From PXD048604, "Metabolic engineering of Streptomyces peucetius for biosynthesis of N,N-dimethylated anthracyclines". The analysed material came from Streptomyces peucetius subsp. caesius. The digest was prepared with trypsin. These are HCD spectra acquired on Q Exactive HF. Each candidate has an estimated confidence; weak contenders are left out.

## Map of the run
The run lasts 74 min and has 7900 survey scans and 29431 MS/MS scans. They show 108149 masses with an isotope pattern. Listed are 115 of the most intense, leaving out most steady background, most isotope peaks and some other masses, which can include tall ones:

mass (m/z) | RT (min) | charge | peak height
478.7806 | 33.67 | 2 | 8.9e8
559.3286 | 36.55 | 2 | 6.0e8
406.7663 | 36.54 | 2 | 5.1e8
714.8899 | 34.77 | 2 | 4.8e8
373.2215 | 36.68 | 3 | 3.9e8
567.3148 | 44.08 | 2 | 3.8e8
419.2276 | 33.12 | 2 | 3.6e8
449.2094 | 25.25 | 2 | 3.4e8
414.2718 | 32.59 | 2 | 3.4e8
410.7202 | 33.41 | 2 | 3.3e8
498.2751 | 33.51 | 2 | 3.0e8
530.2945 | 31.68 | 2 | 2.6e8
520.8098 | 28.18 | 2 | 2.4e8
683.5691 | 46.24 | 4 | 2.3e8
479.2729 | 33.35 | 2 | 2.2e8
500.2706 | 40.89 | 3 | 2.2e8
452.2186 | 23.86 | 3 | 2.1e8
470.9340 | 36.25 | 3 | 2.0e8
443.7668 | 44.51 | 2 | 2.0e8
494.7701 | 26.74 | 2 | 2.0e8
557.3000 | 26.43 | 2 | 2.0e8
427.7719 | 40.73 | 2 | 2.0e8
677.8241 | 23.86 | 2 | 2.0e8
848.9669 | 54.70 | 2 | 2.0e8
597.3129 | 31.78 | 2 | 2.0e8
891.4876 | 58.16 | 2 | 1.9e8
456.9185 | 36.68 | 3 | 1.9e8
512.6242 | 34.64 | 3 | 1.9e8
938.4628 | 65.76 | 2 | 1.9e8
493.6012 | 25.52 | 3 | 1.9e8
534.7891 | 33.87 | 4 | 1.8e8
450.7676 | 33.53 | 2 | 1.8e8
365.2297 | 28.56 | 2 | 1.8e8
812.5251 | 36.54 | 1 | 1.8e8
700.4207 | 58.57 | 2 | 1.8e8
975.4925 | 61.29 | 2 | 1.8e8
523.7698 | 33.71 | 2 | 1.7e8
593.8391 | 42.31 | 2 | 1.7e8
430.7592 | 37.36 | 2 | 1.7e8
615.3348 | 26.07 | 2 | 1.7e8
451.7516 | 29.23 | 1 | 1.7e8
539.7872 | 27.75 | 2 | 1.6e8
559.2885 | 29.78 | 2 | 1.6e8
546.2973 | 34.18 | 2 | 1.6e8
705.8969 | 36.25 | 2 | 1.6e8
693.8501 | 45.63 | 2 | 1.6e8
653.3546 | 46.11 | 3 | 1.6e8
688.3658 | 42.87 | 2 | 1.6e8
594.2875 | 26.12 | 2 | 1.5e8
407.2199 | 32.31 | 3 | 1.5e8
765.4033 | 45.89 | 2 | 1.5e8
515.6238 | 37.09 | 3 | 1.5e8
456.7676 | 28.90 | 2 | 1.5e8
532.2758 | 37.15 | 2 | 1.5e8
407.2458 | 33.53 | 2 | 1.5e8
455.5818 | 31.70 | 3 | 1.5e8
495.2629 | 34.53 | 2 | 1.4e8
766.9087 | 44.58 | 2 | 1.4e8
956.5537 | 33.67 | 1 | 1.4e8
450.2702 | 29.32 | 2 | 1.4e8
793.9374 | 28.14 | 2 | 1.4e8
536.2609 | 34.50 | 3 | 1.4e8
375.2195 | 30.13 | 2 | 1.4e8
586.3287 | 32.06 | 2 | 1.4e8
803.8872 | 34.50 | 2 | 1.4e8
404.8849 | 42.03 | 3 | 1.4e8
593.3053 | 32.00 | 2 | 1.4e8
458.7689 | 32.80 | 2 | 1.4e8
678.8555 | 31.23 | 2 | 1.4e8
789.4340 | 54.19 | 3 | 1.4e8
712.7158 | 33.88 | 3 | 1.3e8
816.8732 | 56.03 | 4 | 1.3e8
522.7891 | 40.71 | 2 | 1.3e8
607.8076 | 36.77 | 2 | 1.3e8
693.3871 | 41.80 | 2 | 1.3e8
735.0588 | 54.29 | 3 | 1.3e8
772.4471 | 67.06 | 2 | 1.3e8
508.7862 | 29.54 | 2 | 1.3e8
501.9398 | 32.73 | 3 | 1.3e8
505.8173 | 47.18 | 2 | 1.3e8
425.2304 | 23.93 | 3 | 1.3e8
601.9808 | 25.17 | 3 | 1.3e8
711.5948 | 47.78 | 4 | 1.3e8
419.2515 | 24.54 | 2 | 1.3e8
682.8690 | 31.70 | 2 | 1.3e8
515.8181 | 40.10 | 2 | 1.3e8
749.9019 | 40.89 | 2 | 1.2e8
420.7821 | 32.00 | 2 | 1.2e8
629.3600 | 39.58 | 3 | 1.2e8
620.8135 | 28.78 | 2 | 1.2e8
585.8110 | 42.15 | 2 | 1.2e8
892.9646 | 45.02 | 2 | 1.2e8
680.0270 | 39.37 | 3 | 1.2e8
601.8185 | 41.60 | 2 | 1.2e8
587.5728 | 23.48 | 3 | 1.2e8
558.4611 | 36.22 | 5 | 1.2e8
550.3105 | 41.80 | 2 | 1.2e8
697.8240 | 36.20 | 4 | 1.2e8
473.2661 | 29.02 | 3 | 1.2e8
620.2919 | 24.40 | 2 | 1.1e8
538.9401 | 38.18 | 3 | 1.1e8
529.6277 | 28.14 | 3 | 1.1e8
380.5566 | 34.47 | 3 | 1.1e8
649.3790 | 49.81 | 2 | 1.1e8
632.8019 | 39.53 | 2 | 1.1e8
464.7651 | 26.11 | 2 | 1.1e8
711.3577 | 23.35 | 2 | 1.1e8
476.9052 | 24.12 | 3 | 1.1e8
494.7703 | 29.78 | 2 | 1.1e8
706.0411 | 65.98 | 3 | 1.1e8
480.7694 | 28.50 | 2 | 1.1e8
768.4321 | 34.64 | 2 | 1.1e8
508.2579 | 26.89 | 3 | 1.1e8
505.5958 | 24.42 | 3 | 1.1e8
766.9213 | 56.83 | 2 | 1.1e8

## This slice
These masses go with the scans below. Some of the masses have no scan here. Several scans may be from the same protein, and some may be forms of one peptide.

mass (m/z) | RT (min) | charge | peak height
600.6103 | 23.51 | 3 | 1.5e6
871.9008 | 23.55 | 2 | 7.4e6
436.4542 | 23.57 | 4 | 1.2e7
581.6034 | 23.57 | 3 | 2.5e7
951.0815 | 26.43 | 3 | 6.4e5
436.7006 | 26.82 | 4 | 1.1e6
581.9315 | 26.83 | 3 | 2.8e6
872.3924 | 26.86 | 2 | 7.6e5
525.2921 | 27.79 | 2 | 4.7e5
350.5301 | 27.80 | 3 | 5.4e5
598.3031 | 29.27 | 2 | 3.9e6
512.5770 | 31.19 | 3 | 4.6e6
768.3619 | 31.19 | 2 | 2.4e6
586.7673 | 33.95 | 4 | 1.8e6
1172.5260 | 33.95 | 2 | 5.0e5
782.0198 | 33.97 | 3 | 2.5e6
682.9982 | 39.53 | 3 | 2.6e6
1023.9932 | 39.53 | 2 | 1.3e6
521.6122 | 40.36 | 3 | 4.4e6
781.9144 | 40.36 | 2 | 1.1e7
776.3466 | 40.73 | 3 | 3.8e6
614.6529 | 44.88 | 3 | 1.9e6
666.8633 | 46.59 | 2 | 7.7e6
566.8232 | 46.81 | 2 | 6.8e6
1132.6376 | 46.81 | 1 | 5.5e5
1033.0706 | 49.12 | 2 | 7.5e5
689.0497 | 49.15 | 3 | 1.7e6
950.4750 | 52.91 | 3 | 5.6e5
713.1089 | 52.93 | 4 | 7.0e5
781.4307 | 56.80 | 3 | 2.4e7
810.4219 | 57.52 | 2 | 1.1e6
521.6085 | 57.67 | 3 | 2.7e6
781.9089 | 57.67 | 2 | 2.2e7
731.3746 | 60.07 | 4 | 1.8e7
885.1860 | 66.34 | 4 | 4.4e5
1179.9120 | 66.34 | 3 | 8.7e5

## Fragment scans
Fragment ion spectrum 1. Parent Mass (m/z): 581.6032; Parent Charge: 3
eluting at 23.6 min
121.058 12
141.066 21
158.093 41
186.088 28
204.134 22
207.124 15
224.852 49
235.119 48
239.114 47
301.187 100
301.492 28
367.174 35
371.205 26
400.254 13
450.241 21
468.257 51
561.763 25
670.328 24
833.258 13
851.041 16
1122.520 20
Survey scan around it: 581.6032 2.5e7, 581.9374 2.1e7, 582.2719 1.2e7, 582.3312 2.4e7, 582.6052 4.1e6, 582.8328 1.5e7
Fragment annotation:
371.205,y3
468.257,y4
670.328,y6
1122.520,y10
561.763,y10 2+
186.088,b2
450.241,y4-H2O
158.093,a2
Matches:
1) NANSAYHDTVAMPHSK, probable

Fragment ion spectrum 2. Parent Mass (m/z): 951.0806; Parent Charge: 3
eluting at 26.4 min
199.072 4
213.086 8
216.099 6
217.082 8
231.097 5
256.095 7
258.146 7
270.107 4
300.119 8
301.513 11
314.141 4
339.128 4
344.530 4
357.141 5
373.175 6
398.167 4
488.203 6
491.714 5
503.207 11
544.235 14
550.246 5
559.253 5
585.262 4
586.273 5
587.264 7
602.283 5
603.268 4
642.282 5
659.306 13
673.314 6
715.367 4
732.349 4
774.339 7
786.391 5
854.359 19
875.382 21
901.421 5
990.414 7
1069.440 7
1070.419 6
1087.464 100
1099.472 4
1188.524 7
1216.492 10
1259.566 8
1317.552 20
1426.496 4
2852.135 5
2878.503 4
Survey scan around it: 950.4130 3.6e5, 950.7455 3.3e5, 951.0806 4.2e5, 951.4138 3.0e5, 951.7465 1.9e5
Fragment annotation:
503.207,y5
659.306,y6
774.339,y7
875.382,y8
990.414,y9
1087.464,y10
544.235,y10 2+
1216.492,y11
1317.552,y12
258.146,b3
373.175,b4
488.203,b5
587.264,b6
715.367,b7
786.391,b8
901.421,b9
559.253,b11 2+
1188.524,b12
1259.566,b13
216.099,y2-H2O
217.082,y2-NH3
642.282,y6-NH3
1069.440,y10-H2O
1070.419,y10-NH3
1099.472,b11-H2O
550.246,b11-H2O 2+
213.086,int. PD
231.097,int. ET
270.107,int. PGD
398.167,int. PGDQ
585.262,int. PDTDR
Matches:
1) TGVDDVKADDTAAGSETEPDTDRPGDQS picked at isotope +2, secure

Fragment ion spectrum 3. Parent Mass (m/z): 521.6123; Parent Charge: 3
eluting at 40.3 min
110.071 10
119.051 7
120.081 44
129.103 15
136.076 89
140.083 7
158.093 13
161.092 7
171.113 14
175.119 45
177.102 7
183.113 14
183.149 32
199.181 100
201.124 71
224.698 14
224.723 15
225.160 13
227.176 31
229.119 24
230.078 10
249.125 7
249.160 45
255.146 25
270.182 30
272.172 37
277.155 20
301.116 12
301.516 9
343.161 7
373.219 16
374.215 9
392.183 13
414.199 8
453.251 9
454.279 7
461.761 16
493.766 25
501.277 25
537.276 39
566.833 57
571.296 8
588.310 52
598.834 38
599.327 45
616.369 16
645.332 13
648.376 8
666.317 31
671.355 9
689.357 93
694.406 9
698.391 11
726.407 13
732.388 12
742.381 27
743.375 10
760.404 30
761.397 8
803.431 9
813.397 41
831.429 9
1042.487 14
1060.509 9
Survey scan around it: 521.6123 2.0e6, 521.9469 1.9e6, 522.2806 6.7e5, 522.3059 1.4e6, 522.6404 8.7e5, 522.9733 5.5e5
Fragment annotation:
175.119,y1
272.172,y2
373.219,y3
501.277,y4
588.310,y5
689.357,y6
760.404,y7
831.429,y8
1060.509,y10
227.176,b2
732.388,b6
803.431,b7
158.093,y1-NH3
255.146,y2-NH3
671.355,y6-H2O
742.381,y7-H2O
743.375,y7-NH3
1042.487,y10-H2O
199.181,a2
201.124,int. LD-CO
229.119,int. LD
230.078,int. DN
249.160,int. IY-CO
277.155,int. IY
301.116,int. DNA
343.161,int. LDN
392.183,int. YLD
414.199,int. LDNA
136.076,imm Y
Matches:
1) LIYLDNAATSQTPR, secure

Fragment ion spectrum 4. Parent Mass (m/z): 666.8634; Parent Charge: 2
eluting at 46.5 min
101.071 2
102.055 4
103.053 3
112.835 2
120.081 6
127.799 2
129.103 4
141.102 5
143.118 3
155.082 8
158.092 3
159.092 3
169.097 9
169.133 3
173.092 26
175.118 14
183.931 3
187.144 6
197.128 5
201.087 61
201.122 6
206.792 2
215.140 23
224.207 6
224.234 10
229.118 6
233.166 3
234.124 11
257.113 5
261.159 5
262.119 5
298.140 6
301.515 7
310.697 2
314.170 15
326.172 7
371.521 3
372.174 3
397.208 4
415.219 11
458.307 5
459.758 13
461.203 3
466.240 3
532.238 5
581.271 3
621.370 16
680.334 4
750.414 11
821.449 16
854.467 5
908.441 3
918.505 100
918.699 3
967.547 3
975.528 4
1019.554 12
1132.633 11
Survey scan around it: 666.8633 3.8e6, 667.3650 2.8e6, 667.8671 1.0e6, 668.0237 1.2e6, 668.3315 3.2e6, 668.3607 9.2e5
Fragment annotation:
175.118,y1
458.307,y4
621.370,y5
750.414,y6
821.449,y7
918.505,y8
459.758,y8 2+
1019.554,y9
1132.633,y10
201.087,b2
314.170,b3
415.219,b4
158.092,y1-NH3
397.208,b4-H2O
173.092,a2
141.102,int. PA-CO
169.097,int. PA
187.144,int. LT-CO
197.128,int. LT-H2O
215.140,int. LT
298.140,int. PAE
461.203,int. PAEY
532.238,int. PAEYA
102.055,imm E
Matches:
1) AELTPAEYAVLR, secure
Protein: peptide-methionine (R)-S-oxide reductase (msrB, A0ABY6IHJ4)

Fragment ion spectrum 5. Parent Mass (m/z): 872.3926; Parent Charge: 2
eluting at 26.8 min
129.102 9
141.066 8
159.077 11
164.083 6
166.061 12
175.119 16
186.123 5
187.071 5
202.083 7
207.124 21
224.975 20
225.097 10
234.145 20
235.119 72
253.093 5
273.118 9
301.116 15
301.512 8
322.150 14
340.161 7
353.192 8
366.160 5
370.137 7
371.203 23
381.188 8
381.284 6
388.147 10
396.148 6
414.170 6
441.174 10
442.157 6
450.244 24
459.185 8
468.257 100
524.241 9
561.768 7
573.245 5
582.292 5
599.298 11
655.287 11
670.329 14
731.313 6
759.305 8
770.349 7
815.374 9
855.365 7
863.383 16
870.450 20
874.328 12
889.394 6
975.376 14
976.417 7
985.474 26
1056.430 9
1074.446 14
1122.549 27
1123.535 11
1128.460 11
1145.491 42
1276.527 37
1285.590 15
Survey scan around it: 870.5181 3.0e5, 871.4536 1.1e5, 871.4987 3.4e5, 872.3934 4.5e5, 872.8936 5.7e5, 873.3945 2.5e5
Relative to scan 1, this peptide measures about 0.98 Da heavier. Recurring here: that scan's y3, y4, y6 and y10 2+. Moved by the same mass: that scan's b2 to 187.071.
Fragment annotation:
234.145,y2
371.203,y3
468.257,y4
599.298,y5
670.329,y6
870.450,y8
985.474,y9
1122.549,y10
561.768,y10 2+
1285.590,y11
187.071,b2
301.116,b3
388.147,b4
459.185,b5
759.305,b7
874.328,b8
975.376,b9
1074.446,b10
1145.491,b11
573.245,b11 2+
1276.527,b12
129.102,y1-H2O
353.192,y3-H2O
450.244,y4-H2O
770.349,y14-H2O 2+
370.137,b4-H2O
441.174,b5-H2O
442.157,b5-NH3
1056.430,b10-H2O
1128.460,b11-NH3
159.077,a2
273.118,a3
731.313,a7
863.383,precursor-H2O 2+
202.083,int. NS
207.124,int. PH-CO
225.097,int. HS
235.119,int. PH
253.093,int. HD
322.150,int. PHS
366.160,int. MPH
Matches:
1) N[+0.9840]ANSAYHDTVAMPHSK, probable
2) NAN[+0.9840]SAYHDTVAMPHSK, outside chance

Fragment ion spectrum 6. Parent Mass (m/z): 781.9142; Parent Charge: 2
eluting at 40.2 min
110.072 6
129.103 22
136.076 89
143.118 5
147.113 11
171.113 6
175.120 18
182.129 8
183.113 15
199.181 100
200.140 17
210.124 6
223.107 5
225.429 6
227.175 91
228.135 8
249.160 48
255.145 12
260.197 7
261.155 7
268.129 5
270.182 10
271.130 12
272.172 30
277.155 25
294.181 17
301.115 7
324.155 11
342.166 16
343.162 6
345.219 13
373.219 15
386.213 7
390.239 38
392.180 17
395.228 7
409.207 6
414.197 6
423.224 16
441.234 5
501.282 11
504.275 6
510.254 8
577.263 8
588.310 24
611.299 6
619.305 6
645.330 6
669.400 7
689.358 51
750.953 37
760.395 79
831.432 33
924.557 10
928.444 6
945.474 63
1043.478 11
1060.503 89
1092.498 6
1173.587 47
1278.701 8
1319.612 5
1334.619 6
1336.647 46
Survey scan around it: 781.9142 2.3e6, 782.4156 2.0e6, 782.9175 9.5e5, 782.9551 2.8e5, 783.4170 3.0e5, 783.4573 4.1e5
Same neutral mass as scan 3, at another charge and at about the same time. Shared peaks include scan 3's y2, y3, y4, y5, y6, y7, y8 and y10.
Fragment annotation:
175.120,y1
272.172,y2
373.219,y3
501.282,y4
588.310,y5
689.358,y6
760.395,y7
831.432,y8
945.474,y9
1060.503,y10
1173.587,y11
1336.647,y12
227.175,b2
390.239,b3
255.145,y2-NH3
928.444,y9-NH3
1043.478,y10-NH3
1319.612,y12-NH3
199.181,a2
249.160,int. IY-CO
277.155,int. IY
301.115,int. DNA
343.162,int. LDN
392.180,int. YLD
414.197,int. LDNA
136.076,imm Y
Matches:
1) LIYLDNAATSQTPR, secure

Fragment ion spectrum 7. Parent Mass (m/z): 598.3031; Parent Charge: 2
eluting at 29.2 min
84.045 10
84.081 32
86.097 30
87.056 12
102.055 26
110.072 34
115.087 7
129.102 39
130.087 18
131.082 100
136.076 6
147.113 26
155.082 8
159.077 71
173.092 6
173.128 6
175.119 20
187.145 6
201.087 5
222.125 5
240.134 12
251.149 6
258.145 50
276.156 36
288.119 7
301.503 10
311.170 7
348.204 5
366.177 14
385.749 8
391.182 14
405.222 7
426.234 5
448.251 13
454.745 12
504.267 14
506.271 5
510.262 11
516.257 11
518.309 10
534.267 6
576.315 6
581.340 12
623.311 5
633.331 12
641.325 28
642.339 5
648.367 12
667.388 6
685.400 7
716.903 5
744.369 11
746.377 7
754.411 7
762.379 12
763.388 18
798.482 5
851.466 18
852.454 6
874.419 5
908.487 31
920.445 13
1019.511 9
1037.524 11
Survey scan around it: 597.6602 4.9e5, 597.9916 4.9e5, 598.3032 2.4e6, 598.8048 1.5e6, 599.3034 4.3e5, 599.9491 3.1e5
Fragment annotation: no ion series assigned
Matches: unidentified

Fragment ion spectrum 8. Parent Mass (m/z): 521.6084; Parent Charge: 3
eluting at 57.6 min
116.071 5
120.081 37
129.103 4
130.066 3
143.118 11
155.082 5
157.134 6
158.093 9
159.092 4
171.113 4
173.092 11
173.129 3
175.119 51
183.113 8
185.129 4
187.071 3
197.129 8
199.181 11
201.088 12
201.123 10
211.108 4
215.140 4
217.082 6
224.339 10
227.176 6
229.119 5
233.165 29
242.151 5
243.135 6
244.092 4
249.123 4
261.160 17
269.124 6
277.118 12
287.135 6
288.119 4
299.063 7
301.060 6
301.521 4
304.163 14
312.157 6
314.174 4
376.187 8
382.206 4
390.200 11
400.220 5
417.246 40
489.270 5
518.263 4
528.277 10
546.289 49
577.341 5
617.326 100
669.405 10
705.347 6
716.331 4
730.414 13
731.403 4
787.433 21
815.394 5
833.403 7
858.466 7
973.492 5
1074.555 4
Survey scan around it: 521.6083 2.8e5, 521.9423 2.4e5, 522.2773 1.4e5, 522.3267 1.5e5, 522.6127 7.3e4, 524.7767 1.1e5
Fragment annotation:
175.119,y1
304.163,y2
417.246,y3
546.289,y4
617.326,y5
730.414,y6
787.433,y7
858.466,y8
973.492,y9
1074.555,y10
261.160,b2
390.200,b3
489.270,b4
705.347,b6
833.403,b8
158.093,y1-NH3
287.135,y2-NH3
400.220,y3-NH3
528.277,y4-H2O
815.394,b8-H2O
233.165,a2
143.118,int. GL-CO
157.134,int. LA-CO
171.113,int. GL
173.092,int. AE-CO
173.129,int. VT-CO
183.113,int. VT-H2O
185.129,int. LA
187.071,int. DA
201.088,int. AE
201.123,int. VT
211.108,int. EV-H2O
215.140,int. EL-CO
217.082,int. TD
229.119,int. EV
242.151,int. AGL
243.135,int. EL
244.092,int. DAG
249.123,int. FE-CO
277.118,int. FE
288.119,int. TDA
376.187,int. FEV
120.081,imm F
Matches:
1) LFEVTDAGLAELER, secure

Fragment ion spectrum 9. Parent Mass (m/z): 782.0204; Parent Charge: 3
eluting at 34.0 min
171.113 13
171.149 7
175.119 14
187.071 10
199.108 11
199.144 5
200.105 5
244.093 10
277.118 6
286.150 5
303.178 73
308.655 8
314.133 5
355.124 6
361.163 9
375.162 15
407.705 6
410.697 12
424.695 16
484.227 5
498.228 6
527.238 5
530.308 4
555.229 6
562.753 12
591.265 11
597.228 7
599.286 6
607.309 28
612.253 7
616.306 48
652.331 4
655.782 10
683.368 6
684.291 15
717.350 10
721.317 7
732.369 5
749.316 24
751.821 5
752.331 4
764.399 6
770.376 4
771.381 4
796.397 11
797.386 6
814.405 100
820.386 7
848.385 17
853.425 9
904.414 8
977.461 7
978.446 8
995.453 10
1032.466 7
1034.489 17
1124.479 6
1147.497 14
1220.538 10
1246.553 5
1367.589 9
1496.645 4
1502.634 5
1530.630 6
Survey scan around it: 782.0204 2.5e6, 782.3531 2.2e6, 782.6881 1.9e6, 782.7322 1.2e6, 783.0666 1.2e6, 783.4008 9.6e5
Fragment annotation:
175.119,y1
303.178,y2
616.306,y5
308.655,y5 2+
717.350,y6
814.405,y7
407.705,y7 2+
977.461,y8
1034.489,y9
1220.538,y11
1496.645,y13
555.229,b5
612.253,b6
749.316,b7
375.162,b7 2+
848.385,b8
424.695,b8 2+
995.453,b9
498.228,b9 2+
1124.479,b10
562.753,b10 2+
591.265,b11 2+
655.782,b12 2+
1367.589,b13
684.291,b13 2+
1530.630,b14
286.150,y2-NH3
599.286,y5-NH3
796.397,y7-H2O
797.386,y7-NH3
527.238,a5
721.317,a7
820.386,a8
171.113,int. LG
187.071,int. EG
199.108,int. PT
244.093,int. DQ
277.118,int. FE
314.133,int. PTD
Matches:
1) C[+57.0215]GSHLGHVFEGEGYPTPTDQR, secure
Protein: peptide-methionine (R)-S-oxide reductase (msrB, A0ABY6IHJ4)

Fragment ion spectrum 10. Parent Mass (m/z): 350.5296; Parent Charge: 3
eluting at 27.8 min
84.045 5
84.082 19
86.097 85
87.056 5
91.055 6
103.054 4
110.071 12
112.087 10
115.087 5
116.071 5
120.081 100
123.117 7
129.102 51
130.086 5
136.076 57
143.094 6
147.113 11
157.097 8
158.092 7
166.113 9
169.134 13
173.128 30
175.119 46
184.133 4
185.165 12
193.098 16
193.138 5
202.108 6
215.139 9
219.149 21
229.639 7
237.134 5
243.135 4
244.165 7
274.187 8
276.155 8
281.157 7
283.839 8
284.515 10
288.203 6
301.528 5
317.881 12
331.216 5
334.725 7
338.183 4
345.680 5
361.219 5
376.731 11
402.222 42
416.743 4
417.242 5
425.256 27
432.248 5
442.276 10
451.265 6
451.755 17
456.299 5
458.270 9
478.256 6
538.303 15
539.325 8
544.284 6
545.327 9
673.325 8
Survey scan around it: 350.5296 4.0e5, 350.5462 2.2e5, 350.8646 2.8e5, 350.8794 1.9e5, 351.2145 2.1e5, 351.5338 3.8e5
Fragment annotation:
175.119,y1
331.216,y2
166.113,y2 2+
281.157,y4 2+
345.680,y5 2+
402.222,y6 2+
451.755,y7 2+
158.092,y1-NH3
544.284,y4-NH3
673.325,y5-NH3
219.149,a2
215.139,int. IE-CO
243.135,int. IE
84.045,imm E-H2O
86.097,imm L/I
112.087,imm R-NH3
120.081,imm F
Matches:
1) FVIETERR, secure

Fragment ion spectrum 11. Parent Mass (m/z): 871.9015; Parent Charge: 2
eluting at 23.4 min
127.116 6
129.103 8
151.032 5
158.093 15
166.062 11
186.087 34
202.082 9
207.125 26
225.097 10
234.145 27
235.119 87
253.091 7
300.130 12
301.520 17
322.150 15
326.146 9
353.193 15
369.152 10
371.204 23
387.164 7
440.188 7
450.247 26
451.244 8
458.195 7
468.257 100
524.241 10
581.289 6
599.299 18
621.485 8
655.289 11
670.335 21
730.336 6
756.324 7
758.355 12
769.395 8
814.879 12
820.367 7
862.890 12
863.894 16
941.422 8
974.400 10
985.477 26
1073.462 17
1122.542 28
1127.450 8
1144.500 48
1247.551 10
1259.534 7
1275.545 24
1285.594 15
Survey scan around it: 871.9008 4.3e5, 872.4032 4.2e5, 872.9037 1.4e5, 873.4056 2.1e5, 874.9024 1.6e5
Same neutral mass as scan 1, in a different charge state and at about the same time. The peaks in common include scan 1's b2, y3, y4, y6 and y10.
Fragment annotation:
234.145,y2
371.204,y3
468.257,y4
599.299,y5
670.335,y6
769.395,y7
985.477,y9
1122.542,y10
1285.594,y11
814.879,y15 2+
186.087,b2
300.130,b3
387.164,b4
458.195,b5
974.400,b9
1073.462,b10
1144.500,b11
1275.545,b12
129.103,y1-H2O
353.193,y3-H2O
450.247,y4-H2O
581.289,y5-H2O
369.152,b4-H2O
440.188,b5-H2O
158.093,a2
1247.551,a12
862.890,precursor-H2O 2+
202.082,int. NS
207.125,int. PH-CO
225.097,int. HS
235.119,int. PH
253.091,int. HD
322.150,int. PHS
Matches:
1) NANSAYHDTVAMPHSK, secure

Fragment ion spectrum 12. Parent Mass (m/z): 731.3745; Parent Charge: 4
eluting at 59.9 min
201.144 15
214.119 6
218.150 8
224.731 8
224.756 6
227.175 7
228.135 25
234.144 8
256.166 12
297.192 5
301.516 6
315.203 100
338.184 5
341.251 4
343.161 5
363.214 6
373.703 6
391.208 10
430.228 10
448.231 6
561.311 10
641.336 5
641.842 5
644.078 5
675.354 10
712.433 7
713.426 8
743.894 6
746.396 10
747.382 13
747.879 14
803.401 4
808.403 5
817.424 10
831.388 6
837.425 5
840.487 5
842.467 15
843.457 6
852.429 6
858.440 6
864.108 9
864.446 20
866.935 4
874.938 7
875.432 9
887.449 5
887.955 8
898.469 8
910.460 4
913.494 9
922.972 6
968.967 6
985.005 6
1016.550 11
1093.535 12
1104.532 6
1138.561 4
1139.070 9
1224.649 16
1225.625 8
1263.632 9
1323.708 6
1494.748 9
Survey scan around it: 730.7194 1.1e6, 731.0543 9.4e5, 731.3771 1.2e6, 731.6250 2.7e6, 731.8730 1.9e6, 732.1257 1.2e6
Fragment annotation: no ion series assigned
Matches: no peptide assigned

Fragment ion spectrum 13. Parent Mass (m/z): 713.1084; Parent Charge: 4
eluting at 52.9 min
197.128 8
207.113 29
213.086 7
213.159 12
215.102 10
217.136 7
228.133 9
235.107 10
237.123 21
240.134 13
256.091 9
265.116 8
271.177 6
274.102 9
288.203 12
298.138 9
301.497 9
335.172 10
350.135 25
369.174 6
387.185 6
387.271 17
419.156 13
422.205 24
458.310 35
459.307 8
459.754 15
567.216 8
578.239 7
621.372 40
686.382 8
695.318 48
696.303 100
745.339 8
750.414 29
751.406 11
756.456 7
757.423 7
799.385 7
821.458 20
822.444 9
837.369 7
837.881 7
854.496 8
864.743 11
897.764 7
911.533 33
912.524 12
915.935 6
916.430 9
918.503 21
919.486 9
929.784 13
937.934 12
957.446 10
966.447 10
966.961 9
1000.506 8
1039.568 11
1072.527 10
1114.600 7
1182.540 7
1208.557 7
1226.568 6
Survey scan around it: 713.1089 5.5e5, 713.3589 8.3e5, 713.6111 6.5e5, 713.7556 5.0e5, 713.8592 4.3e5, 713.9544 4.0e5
Against scan 4, this peptide measures about 1516.69 Da heavier. Recurring here: that scan's y4, y5, y6, y7, y8 and y8 2+.
Fragment annotation:
288.203,y2
387.271,y3
458.310,y4
621.372,y5
750.414,y6
821.458,y7
918.503,y8
459.754,y8 2+
1072.527,y18 2+
235.107,b2
350.135,b3
578.239,b5
915.935,b15 2+
966.447,b16 2+
271.177,y2-NH3
957.446,b16-H2O 2+
207.113,a2
298.138,int. PAE
916.430,b15 2+ iso1
Matches:
1) AYDVEKPDEQWRAELTPAEYAVLR, secure
Protein: peptide-methionine (R)-S-oxide reductase (msrB, A0ABY6IHJ4)

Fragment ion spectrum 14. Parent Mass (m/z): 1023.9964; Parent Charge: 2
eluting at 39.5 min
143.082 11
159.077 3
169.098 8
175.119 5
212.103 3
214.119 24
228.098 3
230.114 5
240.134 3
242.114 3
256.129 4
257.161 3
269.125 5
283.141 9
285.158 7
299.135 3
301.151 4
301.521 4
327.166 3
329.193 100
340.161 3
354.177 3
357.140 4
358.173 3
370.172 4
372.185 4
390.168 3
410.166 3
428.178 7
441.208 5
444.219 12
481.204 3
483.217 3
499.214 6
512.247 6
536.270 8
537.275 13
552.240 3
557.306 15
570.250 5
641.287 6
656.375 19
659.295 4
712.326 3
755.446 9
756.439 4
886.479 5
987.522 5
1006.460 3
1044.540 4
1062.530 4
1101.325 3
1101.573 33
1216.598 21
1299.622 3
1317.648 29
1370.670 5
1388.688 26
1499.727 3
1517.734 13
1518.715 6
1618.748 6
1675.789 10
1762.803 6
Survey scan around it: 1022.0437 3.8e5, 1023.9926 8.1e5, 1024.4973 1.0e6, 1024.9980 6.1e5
Fragment annotation:
175.119,y1
329.193,y3
444.219,y4
557.306,y5
656.375,y6
755.446,y7
886.479,y8
987.522,y9
1044.540,y10
1101.573,y11
1216.598,y12
1317.648,y13
1388.688,y14
1517.734,y15
1618.748,y16
1675.789,y17
1762.803,y18
143.082,b2
214.119,b3
285.158,b4
372.185,b5
659.295,b8
1299.622,y13-H2O
1370.670,y14-H2O
1499.727,y15-H2O
354.177,b5-H2O
512.247,b7-H2O
641.287,b8-H2O
712.326,b9-H2O
257.161,a4
159.077,int. AS
212.103,int. AAS-H2O
230.114,int. AAS
301.151,int. AAAS
Matches:
1) AAAASGTEATDGGTMVVIDGPR, secure

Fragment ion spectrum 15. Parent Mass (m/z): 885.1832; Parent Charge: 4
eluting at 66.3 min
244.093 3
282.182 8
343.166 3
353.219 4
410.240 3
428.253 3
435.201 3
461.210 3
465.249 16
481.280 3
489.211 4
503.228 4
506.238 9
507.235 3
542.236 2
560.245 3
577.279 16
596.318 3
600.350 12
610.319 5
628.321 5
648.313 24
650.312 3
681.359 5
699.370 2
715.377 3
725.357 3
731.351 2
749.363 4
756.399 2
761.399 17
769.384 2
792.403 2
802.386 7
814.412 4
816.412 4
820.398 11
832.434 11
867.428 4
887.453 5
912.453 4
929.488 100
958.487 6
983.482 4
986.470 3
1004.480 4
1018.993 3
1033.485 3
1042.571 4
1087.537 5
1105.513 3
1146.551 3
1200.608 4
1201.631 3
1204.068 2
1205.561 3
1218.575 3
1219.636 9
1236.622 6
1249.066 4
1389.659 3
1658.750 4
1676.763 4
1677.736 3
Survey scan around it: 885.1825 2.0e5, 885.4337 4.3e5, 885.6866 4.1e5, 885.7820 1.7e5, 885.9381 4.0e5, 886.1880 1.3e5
Fragment annotation:
435.201,y3
506.238,y4
577.279,y5
648.313,y6
761.399,y7
832.434,y8
929.488,y9
465.249,y9 2+
1042.571,y10
749.363,b8
820.398,b9
1004.480,b11
983.482,b19 2+
1018.993,b20 2+
489.211,y4-NH3
560.245,y5-NH3
814.412,y8-H2O
912.453,y9-NH3
731.351,b8-H2O
802.386,b9-H2O
986.470,b11-H2O
1204.068,b24-H2O 2+
792.403,a9
244.093,int. AGD
282.182,int. ALP
353.219,int. ALPA
503.228,int. PGGGYA
Matches:
1) FLGPGGGYAPSPEADWHLLAGDESALPAIAAAMER, probable

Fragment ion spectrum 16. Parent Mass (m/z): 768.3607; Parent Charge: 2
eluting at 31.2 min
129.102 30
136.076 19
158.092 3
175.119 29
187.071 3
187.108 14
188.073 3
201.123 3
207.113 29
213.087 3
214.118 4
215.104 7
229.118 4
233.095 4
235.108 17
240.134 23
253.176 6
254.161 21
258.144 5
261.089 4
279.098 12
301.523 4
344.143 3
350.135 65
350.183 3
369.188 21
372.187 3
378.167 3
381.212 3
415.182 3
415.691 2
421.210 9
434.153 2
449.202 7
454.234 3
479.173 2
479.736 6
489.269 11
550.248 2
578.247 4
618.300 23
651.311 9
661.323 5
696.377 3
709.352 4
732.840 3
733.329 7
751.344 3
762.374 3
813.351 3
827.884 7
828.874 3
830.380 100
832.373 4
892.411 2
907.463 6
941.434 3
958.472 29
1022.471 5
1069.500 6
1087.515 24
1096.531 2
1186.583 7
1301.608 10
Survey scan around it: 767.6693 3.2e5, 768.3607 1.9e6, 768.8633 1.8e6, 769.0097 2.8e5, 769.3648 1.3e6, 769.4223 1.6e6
Compared with scan 13, this peptide measures about 1313.70 Da lighter. Shared peaks include scan 13's b2, b3 and b5.
Fragment annotation:
175.119,y1
618.300,y4
733.329,y5
830.380,y6
415.691,y6 2+
958.472,y7
479.736,y7 2+
1087.515,y8
1186.583,y9
1301.608,y10
651.311,y10 2+
732.840,y11 2+
235.108,b2
350.135,b3
449.202,b4
578.247,b5
158.092,y1-NH3
813.351,y6-NH3
1069.500,y8-H2O
207.113,a2
421.210,a4
550.248,a5
187.108,int. DV-CO
201.123,int. VE-CO
213.087,int. PD
215.104,int. DV
229.118,int. VE
240.134,int. EK-H2O
258.144,int. EK
279.098,int. YD
344.143,int. DVE
378.167,int. YDV
136.076,imm Y
Matches:
1) AYDVEKPDEQWR, secure
Protein: peptide-methionine (R)-S-oxide reductase (msrB, A0ABY6IHJ4)

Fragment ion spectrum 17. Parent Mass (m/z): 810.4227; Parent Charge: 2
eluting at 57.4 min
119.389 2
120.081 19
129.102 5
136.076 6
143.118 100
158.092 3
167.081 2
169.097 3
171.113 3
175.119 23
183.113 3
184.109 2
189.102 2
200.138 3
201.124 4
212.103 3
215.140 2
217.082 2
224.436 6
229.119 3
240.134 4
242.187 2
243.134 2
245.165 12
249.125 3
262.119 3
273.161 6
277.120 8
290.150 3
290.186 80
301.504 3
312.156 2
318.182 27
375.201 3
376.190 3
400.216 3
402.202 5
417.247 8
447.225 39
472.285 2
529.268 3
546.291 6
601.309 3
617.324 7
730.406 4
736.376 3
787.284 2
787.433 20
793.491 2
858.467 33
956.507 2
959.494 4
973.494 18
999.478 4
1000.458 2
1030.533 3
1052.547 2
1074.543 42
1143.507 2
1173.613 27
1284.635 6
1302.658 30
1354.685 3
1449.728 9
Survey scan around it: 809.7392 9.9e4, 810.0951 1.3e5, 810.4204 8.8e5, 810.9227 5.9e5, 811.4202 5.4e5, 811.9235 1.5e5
Compared with scan 8, this peptide measures about 57.03 Da heavier. Recurring here: scan 8's y1, y3, y5, y6, y7, y8 and y9. Moved by the same mass: scan 8's b2 to 318.182, b3 to 447.225, b4 to 546.291.
Fragment annotation:
175.119,y1
417.247,y3
617.324,y5
730.406,y6
787.433,y7
858.467,y8
973.494,y9
1173.613,y11
1302.658,y12
1449.728,y13
171.113,b1
318.182,b2
447.225,b3
546.291,b4
1074.543,b10
158.092,y1-NH3
400.216,y3-NH3
529.268,y4-NH3
1284.635,y12-H2O
143.118,a1
290.186,a2
183.113,int. VT-H2O
201.124,int. VT
215.140,int. EL-CO
217.082,int. TD
229.119,int. EV
243.134,int. EL
249.125,int. FE-CO
277.120,int. FE
376.190,int. FEV
120.081,imm F
Matches:
1) [+57.0215]-LFEVTDAGLAELER, probable

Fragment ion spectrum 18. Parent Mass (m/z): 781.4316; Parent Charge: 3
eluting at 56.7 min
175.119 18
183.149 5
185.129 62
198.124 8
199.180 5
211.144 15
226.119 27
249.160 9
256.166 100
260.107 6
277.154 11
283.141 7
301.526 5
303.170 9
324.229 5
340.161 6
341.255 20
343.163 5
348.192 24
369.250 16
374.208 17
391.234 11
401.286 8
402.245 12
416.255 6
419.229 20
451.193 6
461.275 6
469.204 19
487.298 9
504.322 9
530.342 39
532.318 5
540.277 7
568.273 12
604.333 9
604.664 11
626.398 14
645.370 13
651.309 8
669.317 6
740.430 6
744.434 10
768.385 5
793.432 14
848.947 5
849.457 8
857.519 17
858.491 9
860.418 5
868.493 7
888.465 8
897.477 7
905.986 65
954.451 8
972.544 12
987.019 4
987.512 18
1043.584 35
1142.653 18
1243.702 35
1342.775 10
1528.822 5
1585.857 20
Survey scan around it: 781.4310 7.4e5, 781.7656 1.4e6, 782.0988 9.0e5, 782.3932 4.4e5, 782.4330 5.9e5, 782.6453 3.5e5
Fragment annotation:
175.119,y1
402.245,y4
645.370,y6
744.434,y7
857.519,y8
972.544,y9
1043.584,y10
1142.653,y11
1243.702,y12
1342.775,y13
1528.822,y15
1585.857,y16
793.432,y16 2+
905.986,y18 2+
987.512,y19 2+
185.129,b2
256.166,b3
369.250,b4
532.318,b5
848.947,y17-NH3 2+
897.477,y18-NH3 2+
341.255,a4
504.322,a5
198.124,int. PQ-CO
226.119,int. PQ
249.160,int. LY-CO
277.154,int. LY
283.141,int. PQG
340.161,int. PQGG
343.163,int. GGEV
348.192,int. ALY
374.208,int. LYP
419.229,int. AALY
469.204,int. PQGGE
568.273,int. PQGGEV
Matches:
1) LAALYPQGGEVTVADLVGK[+58.0055]GAVR, favoured

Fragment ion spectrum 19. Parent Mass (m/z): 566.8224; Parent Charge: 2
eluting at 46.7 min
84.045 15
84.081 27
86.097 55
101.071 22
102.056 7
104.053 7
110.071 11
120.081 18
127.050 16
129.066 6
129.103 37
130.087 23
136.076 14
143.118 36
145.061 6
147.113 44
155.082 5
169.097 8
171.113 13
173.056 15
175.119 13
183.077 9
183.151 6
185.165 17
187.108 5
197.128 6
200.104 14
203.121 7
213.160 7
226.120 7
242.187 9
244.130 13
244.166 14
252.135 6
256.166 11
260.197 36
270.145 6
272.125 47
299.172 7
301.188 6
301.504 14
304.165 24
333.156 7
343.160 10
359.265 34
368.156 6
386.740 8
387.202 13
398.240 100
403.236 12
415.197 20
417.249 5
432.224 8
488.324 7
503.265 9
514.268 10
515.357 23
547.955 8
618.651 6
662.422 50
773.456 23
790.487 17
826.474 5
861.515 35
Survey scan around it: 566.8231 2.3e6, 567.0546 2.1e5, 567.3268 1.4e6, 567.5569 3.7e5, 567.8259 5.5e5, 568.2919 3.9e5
Fragment annotation:
147.113,y1
260.197,y2
359.265,y3
515.357,y5
662.422,y6
790.487,y7
861.515,y8
173.056,b2
272.125,b3
343.160,b4
129.103,y1-H2O
130.087,y1-NH3
242.187,y2-H2O
773.456,y7-NH3
145.061,a2
244.130,a3
143.118,int. VA-CO
171.113,int. VA
185.165,int. VL-CO
200.104,int. AQ
213.160,int. VL
256.166,int. GVV
299.172,int. VAQ
304.165,int. FGV
333.156,int. QFG
403.236,int. FGVV
432.224,int. QFGV
84.045,imm Q-NH3
84.081,imm K-NH3
86.097,imm L/I
101.071,imm Q
120.081,imm F
Matches:
1) GDVAQFGVVLK, secure

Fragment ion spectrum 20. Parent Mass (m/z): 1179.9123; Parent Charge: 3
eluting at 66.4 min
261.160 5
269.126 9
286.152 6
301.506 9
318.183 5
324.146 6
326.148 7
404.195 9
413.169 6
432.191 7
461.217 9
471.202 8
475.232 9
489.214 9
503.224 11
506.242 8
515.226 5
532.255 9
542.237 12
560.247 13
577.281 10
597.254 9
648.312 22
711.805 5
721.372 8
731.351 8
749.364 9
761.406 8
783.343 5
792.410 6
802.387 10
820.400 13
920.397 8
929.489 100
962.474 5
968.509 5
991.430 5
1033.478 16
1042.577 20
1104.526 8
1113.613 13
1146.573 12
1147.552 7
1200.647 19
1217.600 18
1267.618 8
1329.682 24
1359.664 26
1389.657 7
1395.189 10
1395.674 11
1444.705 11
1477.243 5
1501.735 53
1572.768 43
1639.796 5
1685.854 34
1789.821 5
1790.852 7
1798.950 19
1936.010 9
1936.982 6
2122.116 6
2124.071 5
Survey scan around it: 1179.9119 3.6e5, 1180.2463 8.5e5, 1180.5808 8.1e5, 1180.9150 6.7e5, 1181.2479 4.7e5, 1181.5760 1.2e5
The same neutral mass as scan 15, in a different charge state and at about the same time. The peaks in common include that scan's b8, b9, y4, y5, y6, y7, y9 and y10.
Fragment annotation:
506.242,y4
577.281,y5
648.312,y6
761.406,y7
929.489,y9
1042.577,y10
1113.613,y11
1200.647,y12
1329.682,y13
1444.705,y14
1501.735,y15
1572.768,y16
1685.854,y17
1798.950,y18
1936.010,y19
968.509,y19 2+
2122.116,y20
1267.618,y24 2+
1359.664,y26 2+
1395.189,y27 2+
261.160,b2
318.183,b3
749.364,b8
820.400,b9
286.152,y2-H2O
489.214,y4-NH3
560.247,y5-NH3
731.351,b8-H2O
802.387,b9-H2O
721.372,a8
792.410,a9
269.126,int. GPGG
324.146,int. WH
413.169,int. PEAD
432.191,int. PGGGY
503.224,int. PGGGYA
597.254,int. PSPEAD
Matches:
1) FLGPGGGYAPSPEADWHLLAGDESALPAIAAAMER, secure

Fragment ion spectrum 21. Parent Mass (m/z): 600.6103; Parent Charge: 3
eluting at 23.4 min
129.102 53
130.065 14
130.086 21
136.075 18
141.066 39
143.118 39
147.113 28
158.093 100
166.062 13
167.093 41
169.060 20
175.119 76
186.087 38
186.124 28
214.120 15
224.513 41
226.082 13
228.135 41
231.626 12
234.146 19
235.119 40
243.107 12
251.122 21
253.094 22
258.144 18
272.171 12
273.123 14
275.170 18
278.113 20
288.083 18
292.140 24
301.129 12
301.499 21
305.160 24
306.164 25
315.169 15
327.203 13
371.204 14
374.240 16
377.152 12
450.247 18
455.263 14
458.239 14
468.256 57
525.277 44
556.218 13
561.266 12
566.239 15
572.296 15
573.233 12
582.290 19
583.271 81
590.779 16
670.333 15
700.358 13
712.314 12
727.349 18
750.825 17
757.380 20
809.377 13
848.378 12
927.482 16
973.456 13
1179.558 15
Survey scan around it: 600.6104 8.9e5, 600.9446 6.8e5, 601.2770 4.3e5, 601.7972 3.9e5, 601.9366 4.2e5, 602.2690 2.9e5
Fragment annotation:
147.113,y1
234.146,y2
371.204,y3
468.256,y4
670.333,y6
1179.558,y10
186.087,b2
129.102,y1-H2O
130.086,y1-NH3
450.247,y4-H2O
169.060,b2-NH3
158.093,a2
136.075,imm Y
Matches:
1) NANSAYH[+57.0215]DTVAMPHSK, outside chance
2) NANSAYHDTVAM[+57.0215]PHSK, outside chance
3) NANSAYHD[+57.0215]TVAMPHSK, outside chance

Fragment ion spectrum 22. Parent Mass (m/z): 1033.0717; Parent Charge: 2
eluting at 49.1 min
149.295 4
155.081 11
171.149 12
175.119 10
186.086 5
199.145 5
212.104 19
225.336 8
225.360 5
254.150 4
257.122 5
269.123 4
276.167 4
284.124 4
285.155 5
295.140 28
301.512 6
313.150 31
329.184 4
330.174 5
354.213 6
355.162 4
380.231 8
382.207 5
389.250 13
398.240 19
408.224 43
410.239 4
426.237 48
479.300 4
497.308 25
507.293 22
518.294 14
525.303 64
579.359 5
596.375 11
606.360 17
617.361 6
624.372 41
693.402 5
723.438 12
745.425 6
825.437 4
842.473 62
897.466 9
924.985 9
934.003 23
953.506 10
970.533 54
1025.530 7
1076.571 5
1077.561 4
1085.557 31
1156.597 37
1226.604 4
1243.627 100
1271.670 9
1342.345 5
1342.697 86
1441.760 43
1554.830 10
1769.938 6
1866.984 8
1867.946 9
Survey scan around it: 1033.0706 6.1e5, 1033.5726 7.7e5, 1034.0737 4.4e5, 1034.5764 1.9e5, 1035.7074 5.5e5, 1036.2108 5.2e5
Fragment annotation:
175.119,y1
276.167,y2
389.250,y3
518.294,y4
617.361,y5
745.425,y7
842.473,y8
970.533,y9
1085.557,y10
1156.597,y11
1243.627,y12
1342.697,y13
1441.760,y14
1769.938,y18
1866.984,y19
934.003,y19 2+
199.145,b2
410.239,b5
624.372,b7
723.438,b8
825.437,y8-NH3
953.506,y9-NH3
1226.604,y12-NH3
924.985,y19-H2O 2+
606.360,b7-H2O
171.149,a2
596.375,a7
155.081,int. PG
212.104,int. PGG
254.150,int. VPG
313.150,int. PGGT
329.184,int. GGTL
426.237,int. PGGTL
525.303,int. PGGTLV
Matches:
1) VVPGGTLVVSADQPGAVELTR, secure

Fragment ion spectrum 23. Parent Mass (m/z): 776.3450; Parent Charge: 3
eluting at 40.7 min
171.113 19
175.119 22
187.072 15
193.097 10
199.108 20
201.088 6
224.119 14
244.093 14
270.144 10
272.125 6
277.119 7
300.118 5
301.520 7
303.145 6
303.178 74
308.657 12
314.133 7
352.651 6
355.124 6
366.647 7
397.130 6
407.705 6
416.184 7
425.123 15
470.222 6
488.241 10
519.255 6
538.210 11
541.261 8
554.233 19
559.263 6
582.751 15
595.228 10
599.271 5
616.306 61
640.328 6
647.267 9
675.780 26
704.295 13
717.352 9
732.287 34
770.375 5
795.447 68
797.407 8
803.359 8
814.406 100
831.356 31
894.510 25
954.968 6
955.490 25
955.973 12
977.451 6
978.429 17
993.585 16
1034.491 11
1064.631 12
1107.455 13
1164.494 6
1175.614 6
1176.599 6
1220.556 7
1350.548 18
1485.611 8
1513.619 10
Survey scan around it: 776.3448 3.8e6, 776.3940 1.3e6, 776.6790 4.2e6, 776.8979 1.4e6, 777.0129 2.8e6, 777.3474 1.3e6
Relative to scan 9, the neutral mass is about 17.03 Da lighter. Recurring here: scan 9's y2, y5, y5 2+, y6, y7, y7 2+, y9 and y11. Moved by the same mass, divided by the ion's charge: scan 9's b5 to 538.210, b6 to 595.228, b7 to 732.287, b7 2+ to 366.647, b8 to 831.356.
Fragment annotation:
175.119,y1
303.178,y2
519.255,y4
616.306,y5
308.657,y5 2+
717.352,y6
814.406,y7
407.705,y7 2+
1034.491,y9
1220.556,y11
425.123,b4
538.210,b5
595.228,b6
732.287,b7
366.647,b7 2+
831.356,b8
416.184,b8 2+
978.429,b9
1107.455,b10
554.233,b10 2+
1164.494,b11
582.751,b11 2+
647.267,b12 2+
1350.548,b13
675.780,b13 2+
1513.619,b14
599.271,y5-NH3
397.130,a4
704.295,a7
803.359,a8
171.113,int. LG
187.072,int. EG
199.108,int. PT
244.093,int. DQ
277.119,int. FE
314.133,int. PTD
Matches:
1) C[+39.9949]GSHLGHVFEGEGYPTPTDQR, favoured
Protein: peptide-methionine (R)-S-oxide reductase (msrB, A0ABY6IHJ4), if the peptide is right

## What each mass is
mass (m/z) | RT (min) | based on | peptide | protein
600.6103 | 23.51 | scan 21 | NANSAYH[+57.0215]DTVAMPHSK (only a guess) | -
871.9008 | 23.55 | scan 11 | NANSAYHDTVAMPHSK | -
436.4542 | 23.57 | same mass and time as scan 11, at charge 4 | NANSAYHDTVAMPHSK | -
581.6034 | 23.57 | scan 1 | NANSAYHDTVAMPHSK | -
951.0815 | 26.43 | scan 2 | TGVDDVKADDTAAGSETEPDTDRPGDQS picked at isotope +2 | -
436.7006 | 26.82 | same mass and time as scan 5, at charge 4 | N[+0.9840]ANSAYHDTVAMPHSK (site uncertain) | -
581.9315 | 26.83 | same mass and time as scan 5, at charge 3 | N[+0.9840]ANSAYHDTVAMPHSK (site uncertain) | -
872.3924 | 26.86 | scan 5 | N[+0.9840]ANSAYHDTVAMPHSK (site uncertain) | -
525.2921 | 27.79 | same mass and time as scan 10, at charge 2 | FVIETERR | -
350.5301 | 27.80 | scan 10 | FVIETERR | -
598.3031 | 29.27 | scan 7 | no label | -
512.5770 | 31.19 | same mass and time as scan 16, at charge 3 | AYDVEKPDEQWR | msrB
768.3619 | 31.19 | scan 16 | AYDVEKPDEQWR | msrB
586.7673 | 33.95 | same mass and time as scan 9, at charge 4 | C[+57.0215]GSHLGHVFEGEGYPTPTDQR | msrB
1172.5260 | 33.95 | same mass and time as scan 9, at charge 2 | C[+57.0215]GSHLGHVFEGEGYPTPTDQR | msrB
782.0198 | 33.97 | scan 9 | C[+57.0215]GSHLGHVFEGEGYPTPTDQR | msrB
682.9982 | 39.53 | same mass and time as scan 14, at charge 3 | AAAASGTEATDGGTMVVIDGPR | -
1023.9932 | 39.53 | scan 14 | AAAASGTEATDGGTMVVIDGPR | -
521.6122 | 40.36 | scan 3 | LIYLDNAATSQTPR | -
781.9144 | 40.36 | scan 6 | LIYLDNAATSQTPR | -
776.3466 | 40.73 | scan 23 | C[+39.9949]GSHLGHVFEGEGYPTPTDQR (uncertain) | msrB, if the peptide is right
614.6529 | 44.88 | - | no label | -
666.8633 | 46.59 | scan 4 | AELTPAEYAVLR | msrB
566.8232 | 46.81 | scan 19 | GDVAQFGVVLK | -
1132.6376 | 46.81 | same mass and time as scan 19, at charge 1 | GDVAQFGVVLK | -
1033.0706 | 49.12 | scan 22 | VVPGGTLVVSADQPGAVELTR | -
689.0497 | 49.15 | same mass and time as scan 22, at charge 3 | VVPGGTLVVSADQPGAVELTR | -
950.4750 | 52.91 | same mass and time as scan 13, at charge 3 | AYDVEKPDEQWRAELTPAEYAVLR | msrB
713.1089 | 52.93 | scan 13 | AYDVEKPDEQWRAELTPAEYAVLR | msrB
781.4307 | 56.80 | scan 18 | LAALYPQGGEVTVADLVGK[+58.0055]GAVR (uncertain) | -
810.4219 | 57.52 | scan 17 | [+57.0215]-LFEVTDAGLAELER | -
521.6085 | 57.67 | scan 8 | LFEVTDAGLAELER | -
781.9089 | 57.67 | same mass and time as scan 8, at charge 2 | LFEVTDAGLAELER | -
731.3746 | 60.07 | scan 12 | no label | -
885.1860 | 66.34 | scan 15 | FLGPGGGYAPSPEADWHLLAGDESALPAIAAAMER | -
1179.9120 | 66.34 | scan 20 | FLGPGGGYAPSPEADWHLLAGDESALPAIAAAMER | -

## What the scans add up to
- Scans 4, 9, 13 and 16: 4 peptides of peptide-methionine (R)-S-oxide reductase (msrB, A0ABY6IHJ4). These scans cover residues 2-25 and 100-120 of its 135 residues. Scan 23 may belong here too.